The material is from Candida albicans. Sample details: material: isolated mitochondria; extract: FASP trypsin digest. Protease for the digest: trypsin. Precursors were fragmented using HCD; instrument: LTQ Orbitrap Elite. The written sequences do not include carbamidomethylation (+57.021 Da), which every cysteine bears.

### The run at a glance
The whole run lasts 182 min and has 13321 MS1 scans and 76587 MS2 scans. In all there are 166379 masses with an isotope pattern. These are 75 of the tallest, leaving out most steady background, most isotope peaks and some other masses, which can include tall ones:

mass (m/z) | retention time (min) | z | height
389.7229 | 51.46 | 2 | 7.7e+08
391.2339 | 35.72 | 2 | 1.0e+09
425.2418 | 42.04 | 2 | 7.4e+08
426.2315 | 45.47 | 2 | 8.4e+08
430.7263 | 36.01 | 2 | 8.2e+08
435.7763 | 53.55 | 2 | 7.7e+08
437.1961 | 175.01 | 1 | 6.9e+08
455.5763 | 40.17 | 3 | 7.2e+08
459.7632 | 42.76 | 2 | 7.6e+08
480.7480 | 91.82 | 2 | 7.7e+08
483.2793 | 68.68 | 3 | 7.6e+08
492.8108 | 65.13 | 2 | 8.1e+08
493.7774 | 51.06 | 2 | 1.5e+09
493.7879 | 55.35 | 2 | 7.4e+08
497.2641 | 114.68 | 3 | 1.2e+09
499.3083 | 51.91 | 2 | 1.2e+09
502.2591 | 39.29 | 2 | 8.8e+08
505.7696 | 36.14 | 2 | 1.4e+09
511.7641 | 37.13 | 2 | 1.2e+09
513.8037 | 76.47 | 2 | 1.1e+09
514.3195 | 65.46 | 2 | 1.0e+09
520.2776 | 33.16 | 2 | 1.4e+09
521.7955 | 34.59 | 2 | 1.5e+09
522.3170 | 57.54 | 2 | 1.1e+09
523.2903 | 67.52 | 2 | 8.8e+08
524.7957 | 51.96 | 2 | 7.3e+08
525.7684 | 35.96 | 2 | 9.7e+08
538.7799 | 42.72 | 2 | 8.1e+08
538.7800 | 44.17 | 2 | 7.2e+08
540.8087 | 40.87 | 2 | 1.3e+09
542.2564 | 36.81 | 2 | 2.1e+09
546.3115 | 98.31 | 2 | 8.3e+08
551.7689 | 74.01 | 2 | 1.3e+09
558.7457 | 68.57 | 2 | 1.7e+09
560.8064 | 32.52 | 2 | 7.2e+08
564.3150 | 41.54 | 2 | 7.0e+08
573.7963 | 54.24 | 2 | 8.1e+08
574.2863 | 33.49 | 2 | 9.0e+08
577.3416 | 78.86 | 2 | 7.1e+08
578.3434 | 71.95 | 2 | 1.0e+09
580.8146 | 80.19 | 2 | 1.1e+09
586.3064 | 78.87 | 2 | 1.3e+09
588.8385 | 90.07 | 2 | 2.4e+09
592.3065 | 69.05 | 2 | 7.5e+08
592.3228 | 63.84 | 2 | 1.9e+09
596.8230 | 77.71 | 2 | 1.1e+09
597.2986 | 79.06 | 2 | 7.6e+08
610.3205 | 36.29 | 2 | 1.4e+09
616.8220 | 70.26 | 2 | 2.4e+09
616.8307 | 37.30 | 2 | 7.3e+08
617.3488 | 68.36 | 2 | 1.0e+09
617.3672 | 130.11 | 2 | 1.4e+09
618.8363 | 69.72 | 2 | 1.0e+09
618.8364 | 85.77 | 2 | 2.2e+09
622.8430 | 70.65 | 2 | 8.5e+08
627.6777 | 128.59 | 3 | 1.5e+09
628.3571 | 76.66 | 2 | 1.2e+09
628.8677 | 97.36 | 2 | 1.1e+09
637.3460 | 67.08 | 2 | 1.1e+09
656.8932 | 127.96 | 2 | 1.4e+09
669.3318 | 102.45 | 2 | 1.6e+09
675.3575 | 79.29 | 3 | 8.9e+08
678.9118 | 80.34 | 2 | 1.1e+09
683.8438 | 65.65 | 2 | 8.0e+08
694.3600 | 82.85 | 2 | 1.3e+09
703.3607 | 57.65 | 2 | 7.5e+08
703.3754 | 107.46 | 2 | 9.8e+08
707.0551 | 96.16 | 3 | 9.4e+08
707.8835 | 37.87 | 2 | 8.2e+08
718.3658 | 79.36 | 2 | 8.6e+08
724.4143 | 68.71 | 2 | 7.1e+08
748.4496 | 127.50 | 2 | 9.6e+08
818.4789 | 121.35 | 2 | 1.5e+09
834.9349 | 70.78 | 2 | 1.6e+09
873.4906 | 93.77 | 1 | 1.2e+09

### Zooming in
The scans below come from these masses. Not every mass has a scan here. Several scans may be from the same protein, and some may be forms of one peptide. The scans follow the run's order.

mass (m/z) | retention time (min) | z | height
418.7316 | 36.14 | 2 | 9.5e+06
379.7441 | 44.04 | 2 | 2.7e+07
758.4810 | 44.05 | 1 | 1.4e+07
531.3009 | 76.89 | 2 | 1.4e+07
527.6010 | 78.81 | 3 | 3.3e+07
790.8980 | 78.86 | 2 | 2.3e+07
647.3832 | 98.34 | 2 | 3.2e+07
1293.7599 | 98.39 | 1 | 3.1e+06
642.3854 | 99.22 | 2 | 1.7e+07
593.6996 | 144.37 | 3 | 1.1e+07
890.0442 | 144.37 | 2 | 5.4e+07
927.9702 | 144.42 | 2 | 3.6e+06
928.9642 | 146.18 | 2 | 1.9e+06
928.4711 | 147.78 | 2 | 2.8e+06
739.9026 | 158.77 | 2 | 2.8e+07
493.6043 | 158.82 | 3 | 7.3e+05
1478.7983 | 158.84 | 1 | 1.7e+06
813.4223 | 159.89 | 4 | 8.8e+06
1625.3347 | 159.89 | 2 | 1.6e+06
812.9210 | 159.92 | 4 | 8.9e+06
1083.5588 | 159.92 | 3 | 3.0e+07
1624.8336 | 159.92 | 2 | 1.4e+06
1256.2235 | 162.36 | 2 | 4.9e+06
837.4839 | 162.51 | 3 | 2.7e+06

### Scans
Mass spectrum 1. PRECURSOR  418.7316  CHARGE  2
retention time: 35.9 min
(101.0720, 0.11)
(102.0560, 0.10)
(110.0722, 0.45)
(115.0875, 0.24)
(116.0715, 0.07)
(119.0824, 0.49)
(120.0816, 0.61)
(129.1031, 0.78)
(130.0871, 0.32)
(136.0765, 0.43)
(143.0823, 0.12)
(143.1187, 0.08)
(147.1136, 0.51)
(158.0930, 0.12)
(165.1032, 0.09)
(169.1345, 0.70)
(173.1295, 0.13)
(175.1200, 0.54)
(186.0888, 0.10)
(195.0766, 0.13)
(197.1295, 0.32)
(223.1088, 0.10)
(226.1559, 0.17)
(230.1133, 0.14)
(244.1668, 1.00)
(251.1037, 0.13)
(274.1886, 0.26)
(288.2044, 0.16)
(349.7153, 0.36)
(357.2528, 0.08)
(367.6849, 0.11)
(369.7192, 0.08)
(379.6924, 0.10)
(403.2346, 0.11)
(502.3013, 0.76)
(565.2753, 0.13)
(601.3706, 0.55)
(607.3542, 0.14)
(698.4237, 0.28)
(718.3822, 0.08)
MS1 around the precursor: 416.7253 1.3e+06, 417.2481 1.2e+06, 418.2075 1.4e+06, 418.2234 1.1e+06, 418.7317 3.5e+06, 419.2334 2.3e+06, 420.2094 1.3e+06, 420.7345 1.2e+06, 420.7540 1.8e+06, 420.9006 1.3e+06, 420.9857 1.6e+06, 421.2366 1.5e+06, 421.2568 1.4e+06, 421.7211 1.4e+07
Assignment: TQSYLPK
Confidence: 0.95
Other contenders: none
From: Malate dehydrogenase, cytoplasmic (MDH1, P83778)
Fragment assignments: 147.11 -> y1 | 244.17 -> y2 | 357.25 -> y3 | 607.35 -> y5 | 230.11 -> b2 | 129.10 -> y1-H2O | 130.09 -> y1-NH3 | 226.16 -> y2-H2O | 502.30 -> y4-H2O | 718.38 -> y6-NH3 | 101.07 -> imm. Q | 136.08 -> imm. Y

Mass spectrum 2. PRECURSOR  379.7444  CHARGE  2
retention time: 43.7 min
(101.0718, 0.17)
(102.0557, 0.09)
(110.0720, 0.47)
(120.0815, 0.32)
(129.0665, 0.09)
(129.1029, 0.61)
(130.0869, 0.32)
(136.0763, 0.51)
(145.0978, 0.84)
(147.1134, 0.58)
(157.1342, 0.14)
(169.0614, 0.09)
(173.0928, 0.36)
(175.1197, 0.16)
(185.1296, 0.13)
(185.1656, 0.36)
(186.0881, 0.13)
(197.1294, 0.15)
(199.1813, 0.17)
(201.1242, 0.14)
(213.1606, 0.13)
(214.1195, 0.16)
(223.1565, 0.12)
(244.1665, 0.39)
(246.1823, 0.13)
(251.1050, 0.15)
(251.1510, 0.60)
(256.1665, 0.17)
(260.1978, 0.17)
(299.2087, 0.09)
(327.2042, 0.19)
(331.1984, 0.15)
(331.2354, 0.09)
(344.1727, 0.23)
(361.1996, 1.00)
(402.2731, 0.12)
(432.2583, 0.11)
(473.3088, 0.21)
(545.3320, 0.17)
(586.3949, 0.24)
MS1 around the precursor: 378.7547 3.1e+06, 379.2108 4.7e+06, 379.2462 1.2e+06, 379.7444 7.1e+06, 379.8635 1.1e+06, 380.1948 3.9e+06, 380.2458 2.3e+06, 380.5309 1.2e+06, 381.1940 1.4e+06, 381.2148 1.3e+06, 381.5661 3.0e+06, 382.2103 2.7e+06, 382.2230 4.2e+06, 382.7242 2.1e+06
Assignment: TALAAALK
Confidence: 0.99
Other contenders: none
From: Malate dehydrogenase, cytoplasmic (MDH1, P83778)
Fragment assignments: 147.11 -> y1 | 260.20 -> y2 | 331.24 -> y3 | 402.27 -> y4 | 473.31 -> y5 | 586.39 -> y6 | 173.09 -> b2 | 129.10 -> y1-H2O | 130.09 -> y1-NH3 | 145.10 -> a2 | 214.12 -> int(AAA) | 256.17 -> int(ALA) | 327.20 -> int(ALAA)

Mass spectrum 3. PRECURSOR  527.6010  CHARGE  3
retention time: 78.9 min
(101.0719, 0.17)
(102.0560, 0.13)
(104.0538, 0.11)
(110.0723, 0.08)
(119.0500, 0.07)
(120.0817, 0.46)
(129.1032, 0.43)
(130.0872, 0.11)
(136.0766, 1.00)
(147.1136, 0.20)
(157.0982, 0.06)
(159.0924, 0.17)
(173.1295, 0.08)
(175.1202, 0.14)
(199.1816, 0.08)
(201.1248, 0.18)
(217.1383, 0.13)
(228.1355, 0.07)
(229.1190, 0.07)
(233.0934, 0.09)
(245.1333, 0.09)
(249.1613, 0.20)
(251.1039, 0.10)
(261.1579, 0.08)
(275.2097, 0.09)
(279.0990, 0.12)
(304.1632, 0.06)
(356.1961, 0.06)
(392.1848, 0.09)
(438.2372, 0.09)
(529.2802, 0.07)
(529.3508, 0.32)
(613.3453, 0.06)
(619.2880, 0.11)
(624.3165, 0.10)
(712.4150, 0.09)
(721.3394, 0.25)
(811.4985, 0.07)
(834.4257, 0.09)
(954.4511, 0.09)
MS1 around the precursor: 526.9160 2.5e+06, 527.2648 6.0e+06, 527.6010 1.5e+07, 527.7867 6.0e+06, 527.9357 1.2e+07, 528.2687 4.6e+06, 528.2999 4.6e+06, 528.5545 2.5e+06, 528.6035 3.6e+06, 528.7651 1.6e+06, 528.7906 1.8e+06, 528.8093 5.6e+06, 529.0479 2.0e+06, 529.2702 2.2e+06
Assignment: YDILNQISDDEKK
Confidence: 0.99
Other contenders: none
From: Malate dehydrogenase, cytoplasmic (MDH1, P83778)
Fragment assignments: 147.11 -> y1 | 275.21 -> y2 | 721.34 -> y6 | 834.43 -> y7 | 279.10 -> b2 | 392.18 -> b3 | 129.10 -> y1-H2O | 130.09 -> y1-NH3 | 251.10 -> a2 | 356.20 -> int(LNQ) | 101.07 -> imm. Q | 102.06 -> imm. E | 136.08 -> imm. Y

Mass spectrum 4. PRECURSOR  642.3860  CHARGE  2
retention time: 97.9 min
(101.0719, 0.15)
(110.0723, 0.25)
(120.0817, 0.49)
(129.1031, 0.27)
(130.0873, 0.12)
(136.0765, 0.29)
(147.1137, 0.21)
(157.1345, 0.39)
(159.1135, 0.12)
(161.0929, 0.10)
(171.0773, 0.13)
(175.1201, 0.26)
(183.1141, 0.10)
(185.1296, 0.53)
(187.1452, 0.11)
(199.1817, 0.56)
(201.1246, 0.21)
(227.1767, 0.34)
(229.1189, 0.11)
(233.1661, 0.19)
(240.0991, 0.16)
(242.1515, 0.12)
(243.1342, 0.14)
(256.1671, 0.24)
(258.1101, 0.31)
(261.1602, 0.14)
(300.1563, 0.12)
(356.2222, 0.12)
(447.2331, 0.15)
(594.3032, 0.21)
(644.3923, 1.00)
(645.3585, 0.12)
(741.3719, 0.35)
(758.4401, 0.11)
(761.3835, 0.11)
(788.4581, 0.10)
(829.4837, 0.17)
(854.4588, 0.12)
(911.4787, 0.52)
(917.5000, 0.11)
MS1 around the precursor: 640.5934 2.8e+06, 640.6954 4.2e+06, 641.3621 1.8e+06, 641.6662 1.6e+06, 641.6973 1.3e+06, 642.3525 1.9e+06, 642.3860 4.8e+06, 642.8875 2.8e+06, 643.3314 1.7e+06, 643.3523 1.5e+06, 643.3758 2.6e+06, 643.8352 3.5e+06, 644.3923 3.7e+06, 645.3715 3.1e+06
Assignment: LLEVAIEQLQK
Confidence: 0.99
Other contenders: none
From: Malate dehydrogenase, cytoplasmic (MDH1, P83778)
Fragment assignments: 147.11 -> y1 | 645.36 -> y5 | 758.44 -> y6 | 829.48 -> y7 | 227.18 -> b2 | 356.22 -> b3 | 129.10 -> y1-H2O | 130.09 -> y1-NH3 | 199.18 -> a2 | 101.07 -> imm. Q
Looks chimeric with: TSSVGLFFGAGSR, charge 2, m/z 643.33; its peaks: 175.12 -> y1 | 447.23 -> y5 | 594.30 -> y6 | 741.37 -> y7 | 854.46 -> y8 | 911.48 -> y9

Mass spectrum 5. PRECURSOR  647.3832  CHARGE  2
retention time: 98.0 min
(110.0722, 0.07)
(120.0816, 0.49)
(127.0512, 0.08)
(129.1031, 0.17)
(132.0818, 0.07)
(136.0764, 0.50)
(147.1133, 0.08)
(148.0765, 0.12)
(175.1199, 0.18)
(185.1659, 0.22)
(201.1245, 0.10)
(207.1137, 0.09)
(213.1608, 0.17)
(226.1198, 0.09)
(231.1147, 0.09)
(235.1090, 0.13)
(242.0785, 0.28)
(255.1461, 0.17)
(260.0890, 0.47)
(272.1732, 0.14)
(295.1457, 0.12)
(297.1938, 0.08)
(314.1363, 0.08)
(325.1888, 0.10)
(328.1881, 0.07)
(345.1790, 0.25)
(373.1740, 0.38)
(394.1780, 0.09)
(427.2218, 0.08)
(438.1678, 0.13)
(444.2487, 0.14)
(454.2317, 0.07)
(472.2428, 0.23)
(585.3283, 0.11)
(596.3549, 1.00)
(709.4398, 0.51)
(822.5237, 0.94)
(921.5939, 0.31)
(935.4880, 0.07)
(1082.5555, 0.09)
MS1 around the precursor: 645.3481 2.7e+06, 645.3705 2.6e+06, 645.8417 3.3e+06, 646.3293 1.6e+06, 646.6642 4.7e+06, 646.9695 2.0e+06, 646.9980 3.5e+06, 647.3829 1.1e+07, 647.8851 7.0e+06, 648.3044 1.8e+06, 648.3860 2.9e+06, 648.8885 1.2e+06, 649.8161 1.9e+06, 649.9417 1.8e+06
Assignment: GSDLVIIPAGVPR
Confidence: 0.99
Other contenders: none
From: Malate dehydrogenase, cytoplasmic (MDH1, P83778)
Fragment assignments: 175.12 -> y1 | 272.17 -> y2 | 596.35 -> y6 | 709.44 -> y7 | 822.52 -> y8 | 921.59 -> y9 | 260.09 -> b3 | 373.17 -> b4 | 472.24 -> b5 | 585.33 -> b6 | 255.15 -> y2-NH3 | 127.05 -> b2-H2O | 242.08 -> b3-H2O | 454.23 -> b5-H2O | 345.18 -> a4 | 444.25 -> a5 | 185.17 -> int(LV-CO) | 213.16 -> int(LV) | 226.12 -> int(PAG) | 325.19 -> int(PAGV) | 328.19 -> int(DLV)

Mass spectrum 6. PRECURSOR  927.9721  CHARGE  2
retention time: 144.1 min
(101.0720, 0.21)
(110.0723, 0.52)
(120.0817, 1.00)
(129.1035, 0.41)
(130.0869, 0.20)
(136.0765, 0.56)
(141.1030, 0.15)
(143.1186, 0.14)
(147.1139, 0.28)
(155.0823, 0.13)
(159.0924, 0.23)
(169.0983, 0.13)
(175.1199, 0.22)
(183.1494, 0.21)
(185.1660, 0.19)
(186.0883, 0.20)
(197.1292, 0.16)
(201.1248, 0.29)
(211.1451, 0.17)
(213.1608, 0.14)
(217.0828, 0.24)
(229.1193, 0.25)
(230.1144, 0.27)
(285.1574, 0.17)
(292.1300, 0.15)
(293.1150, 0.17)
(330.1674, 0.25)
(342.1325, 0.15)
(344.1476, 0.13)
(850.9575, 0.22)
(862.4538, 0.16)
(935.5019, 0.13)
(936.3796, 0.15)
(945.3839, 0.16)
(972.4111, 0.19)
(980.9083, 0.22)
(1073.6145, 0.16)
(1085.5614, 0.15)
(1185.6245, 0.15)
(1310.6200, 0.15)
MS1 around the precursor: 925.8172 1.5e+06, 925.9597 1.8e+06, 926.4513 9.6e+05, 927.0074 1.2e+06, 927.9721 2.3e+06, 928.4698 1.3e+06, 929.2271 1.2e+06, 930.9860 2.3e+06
Assignment: unassigned

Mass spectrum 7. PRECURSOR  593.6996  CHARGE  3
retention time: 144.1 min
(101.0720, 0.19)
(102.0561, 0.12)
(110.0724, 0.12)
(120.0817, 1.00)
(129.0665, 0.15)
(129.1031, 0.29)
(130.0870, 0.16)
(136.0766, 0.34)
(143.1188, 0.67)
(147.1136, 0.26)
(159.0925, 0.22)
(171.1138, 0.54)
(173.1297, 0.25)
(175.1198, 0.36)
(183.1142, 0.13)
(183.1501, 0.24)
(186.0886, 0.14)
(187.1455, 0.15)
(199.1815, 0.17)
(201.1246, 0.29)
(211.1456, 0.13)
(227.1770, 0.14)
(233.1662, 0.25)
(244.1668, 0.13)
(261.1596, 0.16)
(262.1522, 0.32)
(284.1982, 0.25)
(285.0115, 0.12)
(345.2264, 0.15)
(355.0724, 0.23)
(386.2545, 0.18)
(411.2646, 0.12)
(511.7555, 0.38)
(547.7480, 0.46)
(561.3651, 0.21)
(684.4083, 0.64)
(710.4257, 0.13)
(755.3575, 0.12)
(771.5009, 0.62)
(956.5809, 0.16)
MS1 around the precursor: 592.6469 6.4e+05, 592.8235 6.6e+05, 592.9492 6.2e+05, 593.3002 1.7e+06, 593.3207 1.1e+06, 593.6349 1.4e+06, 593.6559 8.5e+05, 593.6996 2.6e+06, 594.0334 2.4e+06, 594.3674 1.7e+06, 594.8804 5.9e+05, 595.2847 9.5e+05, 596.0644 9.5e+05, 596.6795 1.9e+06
Assignment: VAILGAAGGIGQPLSLLTK
Confidence: 0.90
Other contenders: none
From: Malate dehydrogenase, cytoplasmic (MDH1, P83778)
Fragment assignments: 147.11 -> y1 | 561.37 -> y5 | 771.50 -> y7 | 386.25 -> y7++ | 956.58 -> y9 | 171.11 -> b2 | 284.20 -> b3 | 710.43 -> b9 | 129.10 -> y1-H2O | 130.09 -> y1-NH3 | 143.12 -> a2 | 186.09 -> int(AGG) | 411.26 -> int(PLSL) | 101.07 -> imm. Q

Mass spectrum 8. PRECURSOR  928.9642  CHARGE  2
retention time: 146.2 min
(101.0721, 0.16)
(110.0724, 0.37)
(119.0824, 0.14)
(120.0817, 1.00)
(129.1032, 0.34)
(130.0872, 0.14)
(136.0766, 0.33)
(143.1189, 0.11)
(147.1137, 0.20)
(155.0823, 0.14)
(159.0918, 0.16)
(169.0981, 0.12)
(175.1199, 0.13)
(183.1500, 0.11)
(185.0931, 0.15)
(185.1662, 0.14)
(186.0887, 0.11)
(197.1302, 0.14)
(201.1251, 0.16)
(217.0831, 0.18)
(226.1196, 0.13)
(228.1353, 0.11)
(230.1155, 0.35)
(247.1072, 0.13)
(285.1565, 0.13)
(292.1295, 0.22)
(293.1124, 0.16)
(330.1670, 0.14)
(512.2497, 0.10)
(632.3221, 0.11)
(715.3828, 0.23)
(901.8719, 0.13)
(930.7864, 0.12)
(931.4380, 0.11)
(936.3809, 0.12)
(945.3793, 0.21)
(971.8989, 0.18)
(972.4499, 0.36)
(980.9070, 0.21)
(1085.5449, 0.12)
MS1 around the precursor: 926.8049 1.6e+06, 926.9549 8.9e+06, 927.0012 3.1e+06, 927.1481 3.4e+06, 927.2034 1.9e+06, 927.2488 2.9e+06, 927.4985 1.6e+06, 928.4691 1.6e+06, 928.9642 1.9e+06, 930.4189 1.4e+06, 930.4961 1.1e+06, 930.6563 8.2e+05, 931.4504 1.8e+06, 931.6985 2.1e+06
Assignment: no reliable match

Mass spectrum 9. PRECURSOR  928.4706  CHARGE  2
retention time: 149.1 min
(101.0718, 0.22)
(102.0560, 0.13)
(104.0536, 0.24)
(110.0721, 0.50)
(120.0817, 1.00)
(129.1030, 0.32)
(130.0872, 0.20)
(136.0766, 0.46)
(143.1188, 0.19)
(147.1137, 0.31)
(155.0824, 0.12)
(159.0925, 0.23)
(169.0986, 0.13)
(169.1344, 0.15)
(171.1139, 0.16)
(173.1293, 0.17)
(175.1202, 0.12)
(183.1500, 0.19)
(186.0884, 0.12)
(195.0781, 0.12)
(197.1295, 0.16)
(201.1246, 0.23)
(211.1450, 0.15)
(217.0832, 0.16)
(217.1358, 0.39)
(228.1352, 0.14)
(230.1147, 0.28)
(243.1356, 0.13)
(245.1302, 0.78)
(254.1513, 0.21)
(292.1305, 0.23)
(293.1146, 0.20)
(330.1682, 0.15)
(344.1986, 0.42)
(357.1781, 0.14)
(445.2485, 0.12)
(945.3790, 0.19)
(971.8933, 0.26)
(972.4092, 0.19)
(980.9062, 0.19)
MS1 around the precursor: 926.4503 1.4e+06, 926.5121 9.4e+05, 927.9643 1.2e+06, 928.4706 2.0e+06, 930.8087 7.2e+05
Assignment: not identified

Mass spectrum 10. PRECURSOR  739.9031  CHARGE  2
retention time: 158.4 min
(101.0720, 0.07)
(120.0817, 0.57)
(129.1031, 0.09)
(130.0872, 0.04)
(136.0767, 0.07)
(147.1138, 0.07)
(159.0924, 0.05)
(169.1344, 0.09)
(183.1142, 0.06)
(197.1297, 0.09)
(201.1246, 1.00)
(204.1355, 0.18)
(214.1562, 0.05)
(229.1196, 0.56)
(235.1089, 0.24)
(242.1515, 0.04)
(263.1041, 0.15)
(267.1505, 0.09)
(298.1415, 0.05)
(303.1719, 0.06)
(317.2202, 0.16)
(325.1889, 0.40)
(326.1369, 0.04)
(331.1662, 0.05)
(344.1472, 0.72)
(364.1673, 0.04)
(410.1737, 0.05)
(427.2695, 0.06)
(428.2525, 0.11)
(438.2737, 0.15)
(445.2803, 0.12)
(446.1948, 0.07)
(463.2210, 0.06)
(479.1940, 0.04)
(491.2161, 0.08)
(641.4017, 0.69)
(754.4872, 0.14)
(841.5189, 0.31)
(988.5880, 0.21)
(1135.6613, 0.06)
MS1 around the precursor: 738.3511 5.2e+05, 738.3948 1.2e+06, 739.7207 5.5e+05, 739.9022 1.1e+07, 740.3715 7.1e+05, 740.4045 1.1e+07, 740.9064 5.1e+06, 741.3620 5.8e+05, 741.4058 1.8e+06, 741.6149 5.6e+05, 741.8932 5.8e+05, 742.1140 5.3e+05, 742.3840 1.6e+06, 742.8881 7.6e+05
Assignment: DLDFFSLPVQLGK
Confidence: 0.99
Other contenders: none
From: Malate dehydrogenase, cytoplasmic (MDH1, P83778)
Fragment assignments: 147.11 -> y1 | 204.14 -> y2 | 317.22 -> y3 | 445.28 -> y4 | 641.40 -> y6 | 754.49 -> y7 | 841.52 -> y8 | 988.59 -> y9 | 1135.66 -> y10 | 229.12 -> b2 | 344.15 -> b3 | 491.22 -> b4 | 129.10 -> y1-H2O | 130.09 -> y1-NH3 | 427.27 -> y4-H2O | 428.25 -> y4-NH3 | 326.14 -> b3-H2O | 201.12 -> a2 | 463.22 -> a4 | 169.13 -> int(PV-CO) | 197.13 -> int(PV) | 214.16 -> int(QL-CO) | 235.11 -> int(FS) | 242.15 -> int(QL) | 263.10 -> int(DF) | 325.19 -> int(PVQ) | 410.17 -> int(DFF) | 438.27 -> int(LPVQ) | 101.07 -> imm. Q | 120.08 -> imm. F

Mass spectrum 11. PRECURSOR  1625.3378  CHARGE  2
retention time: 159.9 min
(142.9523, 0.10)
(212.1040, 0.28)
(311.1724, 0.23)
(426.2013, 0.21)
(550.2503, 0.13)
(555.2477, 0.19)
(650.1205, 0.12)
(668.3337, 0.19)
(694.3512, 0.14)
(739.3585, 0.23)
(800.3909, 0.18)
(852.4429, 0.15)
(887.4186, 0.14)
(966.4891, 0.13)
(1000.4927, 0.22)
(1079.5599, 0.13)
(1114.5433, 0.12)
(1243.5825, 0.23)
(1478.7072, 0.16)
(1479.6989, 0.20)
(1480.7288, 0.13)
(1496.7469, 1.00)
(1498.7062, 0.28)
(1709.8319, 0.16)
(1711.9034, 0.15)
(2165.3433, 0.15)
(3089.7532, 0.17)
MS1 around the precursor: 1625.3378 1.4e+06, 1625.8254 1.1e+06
Assignment: LNPNVDELALFDVVNVPGVGADLSHINSDSK isolated at M+1
Confidence: 0.90
Other contenders: none
From: Malate dehydrogenase, cytoplasmic (MDH1, P83778)
Fragment assignments: 550.25 -> y5 | 800.39 -> y7 | 887.42 -> y8 | 1000.49 -> y9 | 1243.58 -> y12 | 1496.75 -> y15 | 1709.83 -> y17 | 966.49 -> b9 | 1079.56 -> b10 | 1478.71 -> y15-H2O | 1479.70 -> y15-NH3 | 212.10 -> int(NP) | 311.17 -> int(PNV)

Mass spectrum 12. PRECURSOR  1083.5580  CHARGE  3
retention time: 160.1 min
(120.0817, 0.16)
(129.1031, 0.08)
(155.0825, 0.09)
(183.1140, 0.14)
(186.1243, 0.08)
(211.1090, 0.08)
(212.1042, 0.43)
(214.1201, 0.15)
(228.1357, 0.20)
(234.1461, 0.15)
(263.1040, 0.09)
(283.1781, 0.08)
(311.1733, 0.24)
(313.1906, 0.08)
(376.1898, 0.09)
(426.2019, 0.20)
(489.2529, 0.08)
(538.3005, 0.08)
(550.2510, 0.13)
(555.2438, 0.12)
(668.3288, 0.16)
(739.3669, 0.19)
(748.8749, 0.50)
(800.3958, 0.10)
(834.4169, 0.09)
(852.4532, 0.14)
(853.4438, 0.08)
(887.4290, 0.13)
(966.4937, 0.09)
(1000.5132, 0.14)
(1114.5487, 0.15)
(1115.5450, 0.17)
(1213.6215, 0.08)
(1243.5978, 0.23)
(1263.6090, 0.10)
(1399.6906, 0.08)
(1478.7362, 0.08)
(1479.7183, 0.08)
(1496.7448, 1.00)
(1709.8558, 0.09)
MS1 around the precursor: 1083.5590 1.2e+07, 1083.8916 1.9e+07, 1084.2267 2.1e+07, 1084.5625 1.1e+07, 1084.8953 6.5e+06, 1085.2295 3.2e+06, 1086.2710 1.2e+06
Assignment: LNPNVDELALFDVVNVPGVGADLSHINSDSK
Confidence: 0.90
Other contenders: none
From: Malate dehydrogenase, cytoplasmic (MDH1, P83778)
Fragment assignments: 234.15 -> y2 | 550.25 -> y5 | 800.40 -> y7 | 887.43 -> y8 | 1000.51 -> y9 | 1115.55 -> y10 | 1243.60 -> y12 | 1399.69 -> y14 | 1496.74 -> y15 | 748.87 -> y15++ | 1709.86 -> y17 | 228.14 -> b2 | 538.30 -> b5 | 966.49 -> b9 | 129.10 -> y1-H2O | 1478.74 -> y15-H2O | 1479.72 -> y15-NH3 | 211.11 -> b2-NH3 | 155.08 -> int(PG) | 186.12 -> int(NV-CO) | 212.10 -> int(NP) | 214.12 -> int(NV) | 263.10 -> int(FD) | 311.17 -> int(PNV) | 313.19 -> int(VVN) | 376.19 -> int(LFD) | 426.20 -> int(PNVD) | 555.24 -> int(PNVDE) | 668.33 -> int(PNVDEL) | 120.08 -> imm. F

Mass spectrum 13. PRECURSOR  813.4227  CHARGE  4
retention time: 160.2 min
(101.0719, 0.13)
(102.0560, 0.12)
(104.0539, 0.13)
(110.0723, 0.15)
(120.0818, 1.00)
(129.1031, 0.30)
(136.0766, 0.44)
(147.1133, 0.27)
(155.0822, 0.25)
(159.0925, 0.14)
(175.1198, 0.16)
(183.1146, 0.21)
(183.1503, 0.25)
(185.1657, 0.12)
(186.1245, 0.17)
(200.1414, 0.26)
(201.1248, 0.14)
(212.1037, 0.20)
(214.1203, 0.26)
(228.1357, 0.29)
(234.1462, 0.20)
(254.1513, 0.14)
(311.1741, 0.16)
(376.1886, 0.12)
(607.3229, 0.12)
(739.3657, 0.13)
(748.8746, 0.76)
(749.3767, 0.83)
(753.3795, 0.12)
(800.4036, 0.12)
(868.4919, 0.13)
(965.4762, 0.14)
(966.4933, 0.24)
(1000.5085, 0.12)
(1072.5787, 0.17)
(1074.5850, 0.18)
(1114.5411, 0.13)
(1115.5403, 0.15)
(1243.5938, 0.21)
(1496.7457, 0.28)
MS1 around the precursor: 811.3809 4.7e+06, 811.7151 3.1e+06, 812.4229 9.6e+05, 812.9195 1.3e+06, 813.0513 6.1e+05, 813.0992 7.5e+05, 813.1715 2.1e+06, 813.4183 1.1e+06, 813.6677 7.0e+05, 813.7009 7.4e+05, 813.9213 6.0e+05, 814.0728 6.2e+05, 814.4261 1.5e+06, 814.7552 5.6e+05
Assignment: LNPNVDELALFDVVNVPGVGADLSHINSDSK isolated at M+2
Confidence: 0.85
Other contenders: none
From: Malate dehydrogenase, cytoplasmic (MDH1, P83778)
Fragment assignments: 147.11 -> y1 | 234.15 -> y2 | 1000.51 -> y9 | 1115.54 -> y10 | 1243.59 -> y12 | 1496.75 -> y15 | 748.87 -> y15++ | 228.14 -> b2 | 966.49 -> b9 | 129.10 -> y1-H2O | 200.14 -> a2 | 155.08 -> int(PG) | 183.11 -> int(LS-H2O) | 186.12 -> int(NV-CO) | 201.12 -> int(LS) | 212.10 -> int(NP) | 214.12 -> int(NV) | 254.15 -> int(VPG) | 311.17 -> int(PNV) | 376.19 -> int(LFD) | 102.06 -> imm. E | 110.07 -> imm. H | 120.08 -> imm. F | 749.38 -> y15++ isotope

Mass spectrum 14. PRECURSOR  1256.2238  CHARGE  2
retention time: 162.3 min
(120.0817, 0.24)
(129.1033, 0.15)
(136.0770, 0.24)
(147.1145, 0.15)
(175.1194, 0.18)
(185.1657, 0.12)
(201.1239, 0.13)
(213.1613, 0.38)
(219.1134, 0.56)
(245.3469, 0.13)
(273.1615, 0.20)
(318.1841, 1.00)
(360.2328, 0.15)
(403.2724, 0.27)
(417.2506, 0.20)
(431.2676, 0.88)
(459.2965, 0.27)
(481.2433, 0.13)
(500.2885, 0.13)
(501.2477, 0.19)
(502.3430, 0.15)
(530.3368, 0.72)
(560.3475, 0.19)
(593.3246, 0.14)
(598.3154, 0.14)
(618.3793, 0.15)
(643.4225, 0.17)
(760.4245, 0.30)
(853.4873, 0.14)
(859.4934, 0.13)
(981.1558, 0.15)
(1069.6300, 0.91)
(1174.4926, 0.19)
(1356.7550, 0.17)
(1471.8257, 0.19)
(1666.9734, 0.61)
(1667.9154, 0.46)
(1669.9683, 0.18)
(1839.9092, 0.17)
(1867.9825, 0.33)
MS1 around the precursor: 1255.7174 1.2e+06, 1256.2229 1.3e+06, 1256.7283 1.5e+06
Assignment: AFVLVISNPVNSTVPIVAETLQAK isolated at M+1
Confidence: 0.85
Other contenders: AFVLVISNPVN[Deamidated]STVPIVAETLQAK (0.10)
The 1 Da shift has two readings: isotope or deamidation.
From: Malate dehydrogenase, cytoplasmic (MDH1, P83778)
Fragment assignments, assuming the first: 147.11 -> y1 | 459.30 -> y4 | 560.35 -> y5 | 760.42 -> y7 | 859.49 -> y8 | 1069.63 -> y10 | 1666.97 -> y16 | 219.11 -> b2 | 318.18 -> b3 | 431.27 -> b4 | 530.34 -> b5 | 643.42 -> b6 | 129.10 -> y1-H2O | 201.12 -> y2-NH3 | 403.27 -> a4 | 502.34 -> a5 | 185.17 -> int(VL-CO) | 213.16 -> int(VL) | 360.23 -> int(FVL) | 120.08 -> imm. F

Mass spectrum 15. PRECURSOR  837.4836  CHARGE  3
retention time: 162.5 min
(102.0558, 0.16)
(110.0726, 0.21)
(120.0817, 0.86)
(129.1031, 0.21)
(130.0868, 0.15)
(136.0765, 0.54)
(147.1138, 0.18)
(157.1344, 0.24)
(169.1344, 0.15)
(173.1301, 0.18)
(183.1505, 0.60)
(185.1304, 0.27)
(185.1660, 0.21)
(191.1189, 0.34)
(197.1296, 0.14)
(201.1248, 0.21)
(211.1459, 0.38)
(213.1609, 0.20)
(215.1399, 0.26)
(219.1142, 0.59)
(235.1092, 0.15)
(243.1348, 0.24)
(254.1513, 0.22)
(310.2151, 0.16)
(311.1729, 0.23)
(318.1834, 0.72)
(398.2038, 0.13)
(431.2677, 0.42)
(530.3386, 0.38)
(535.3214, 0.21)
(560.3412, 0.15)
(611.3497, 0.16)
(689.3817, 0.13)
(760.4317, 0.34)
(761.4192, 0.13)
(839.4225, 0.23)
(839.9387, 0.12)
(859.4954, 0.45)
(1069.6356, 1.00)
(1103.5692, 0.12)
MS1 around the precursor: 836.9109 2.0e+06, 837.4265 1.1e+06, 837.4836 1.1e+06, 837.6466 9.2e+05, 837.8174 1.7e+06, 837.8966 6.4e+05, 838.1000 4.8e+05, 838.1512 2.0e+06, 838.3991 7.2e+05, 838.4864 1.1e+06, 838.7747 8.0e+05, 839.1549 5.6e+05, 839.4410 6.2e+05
Assignment: AFVLVISNPVNSTVPIVAETLQAK
Confidence: 0.90
Other contenders: none
From: Malate dehydrogenase, cytoplasmic (MDH1, P83778)
Fragment assignments: 147.11 -> y1 | 560.34 -> y5 | 689.38 -> y6 | 760.43 -> y7 | 859.50 -> y8 | 1069.64 -> y10 | 535.32 -> y10++ | 219.11 -> b2 | 318.18 -> b3 | 431.27 -> b4 | 530.34 -> b5 | 129.10 -> y1-H2O | 130.09 -> y1-NH3 | 201.12 -> y2-NH3 | 191.12 -> a2 | 169.13 -> int(PV-CO) | 183.15 -> int(PI-CO) | 185.17 -> int(VL-CO) | 197.13 -> int(PV) | 211.15 -> int(PI) | 213.16 -> int(VL) | 215.14 -> int(TL) | 310.22 -> int(VPI) | 311.17 -> int(NPV) | 398.20 -> int(SNPV) | 102.06 -> imm. E | 120.08 -> imm. F

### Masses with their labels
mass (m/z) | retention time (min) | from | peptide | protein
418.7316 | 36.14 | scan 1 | TQSYLPK | MDH1
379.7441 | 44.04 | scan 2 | TALAAALK | MDH1
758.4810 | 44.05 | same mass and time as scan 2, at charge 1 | TALAAALK | MDH1
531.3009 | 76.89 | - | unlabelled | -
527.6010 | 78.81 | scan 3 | YDILNQISDDEKK | MDH1
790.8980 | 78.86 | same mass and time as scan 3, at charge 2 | YDILNQISDDEKK | MDH1
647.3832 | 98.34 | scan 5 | GSDLVIIPAGVPR | MDH1
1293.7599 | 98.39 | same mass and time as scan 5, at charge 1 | GSDLVIIPAGVPR | MDH1
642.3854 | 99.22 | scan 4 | LLEVAIEQLQK | MDH1
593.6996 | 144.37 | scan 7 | VAILGAAGGIGQPLSLLTK | MDH1
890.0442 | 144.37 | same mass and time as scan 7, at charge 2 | VAILGAAGGIGQPLSLLTK | MDH1
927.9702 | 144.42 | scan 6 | unlabelled | -
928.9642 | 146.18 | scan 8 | unlabelled | -
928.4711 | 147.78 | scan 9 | unlabelled | -
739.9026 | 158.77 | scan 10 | DLDFFSLPVQLGK | MDH1
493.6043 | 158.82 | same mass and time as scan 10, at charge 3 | DLDFFSLPVQLGK | MDH1
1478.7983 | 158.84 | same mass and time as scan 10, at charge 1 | DLDFFSLPVQLGK | MDH1
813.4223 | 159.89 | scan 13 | LNPNVDELALFDVVNVPGVGADLSHINSDSK isolated at M+2 | MDH1
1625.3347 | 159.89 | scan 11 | LNPNVDELALFDVVNVPGVGADLSHINSDSK isolated at M+1 | MDH1
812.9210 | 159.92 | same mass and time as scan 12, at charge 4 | LNPNVDELALFDVVNVPGVGADLSHINSDSK | MDH1
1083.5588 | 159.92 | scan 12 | LNPNVDELALFDVVNVPGVGADLSHINSDSK | MDH1
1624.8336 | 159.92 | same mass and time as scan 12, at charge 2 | LNPNVDELALFDVVNVPGVGADLSHINSDSK | MDH1
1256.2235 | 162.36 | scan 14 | AFVLVISNPVNSTVPIVAETLQAK isolated at M+1 | MDH1
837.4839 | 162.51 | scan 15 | AFVLVISNPVNSTVPIVAETLQAK | MDH1

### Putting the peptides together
- Scans 1, 2, 3, 4, 5, 7, 10, 11, 12, 13, 14 and 15: 9 peptides of Malate dehydrogenase, cytoplasmic (MDH1, P83778). These scans cover residues 4-60, 66-86, 117-140, 283-295 and 303-326 of its 337 residues.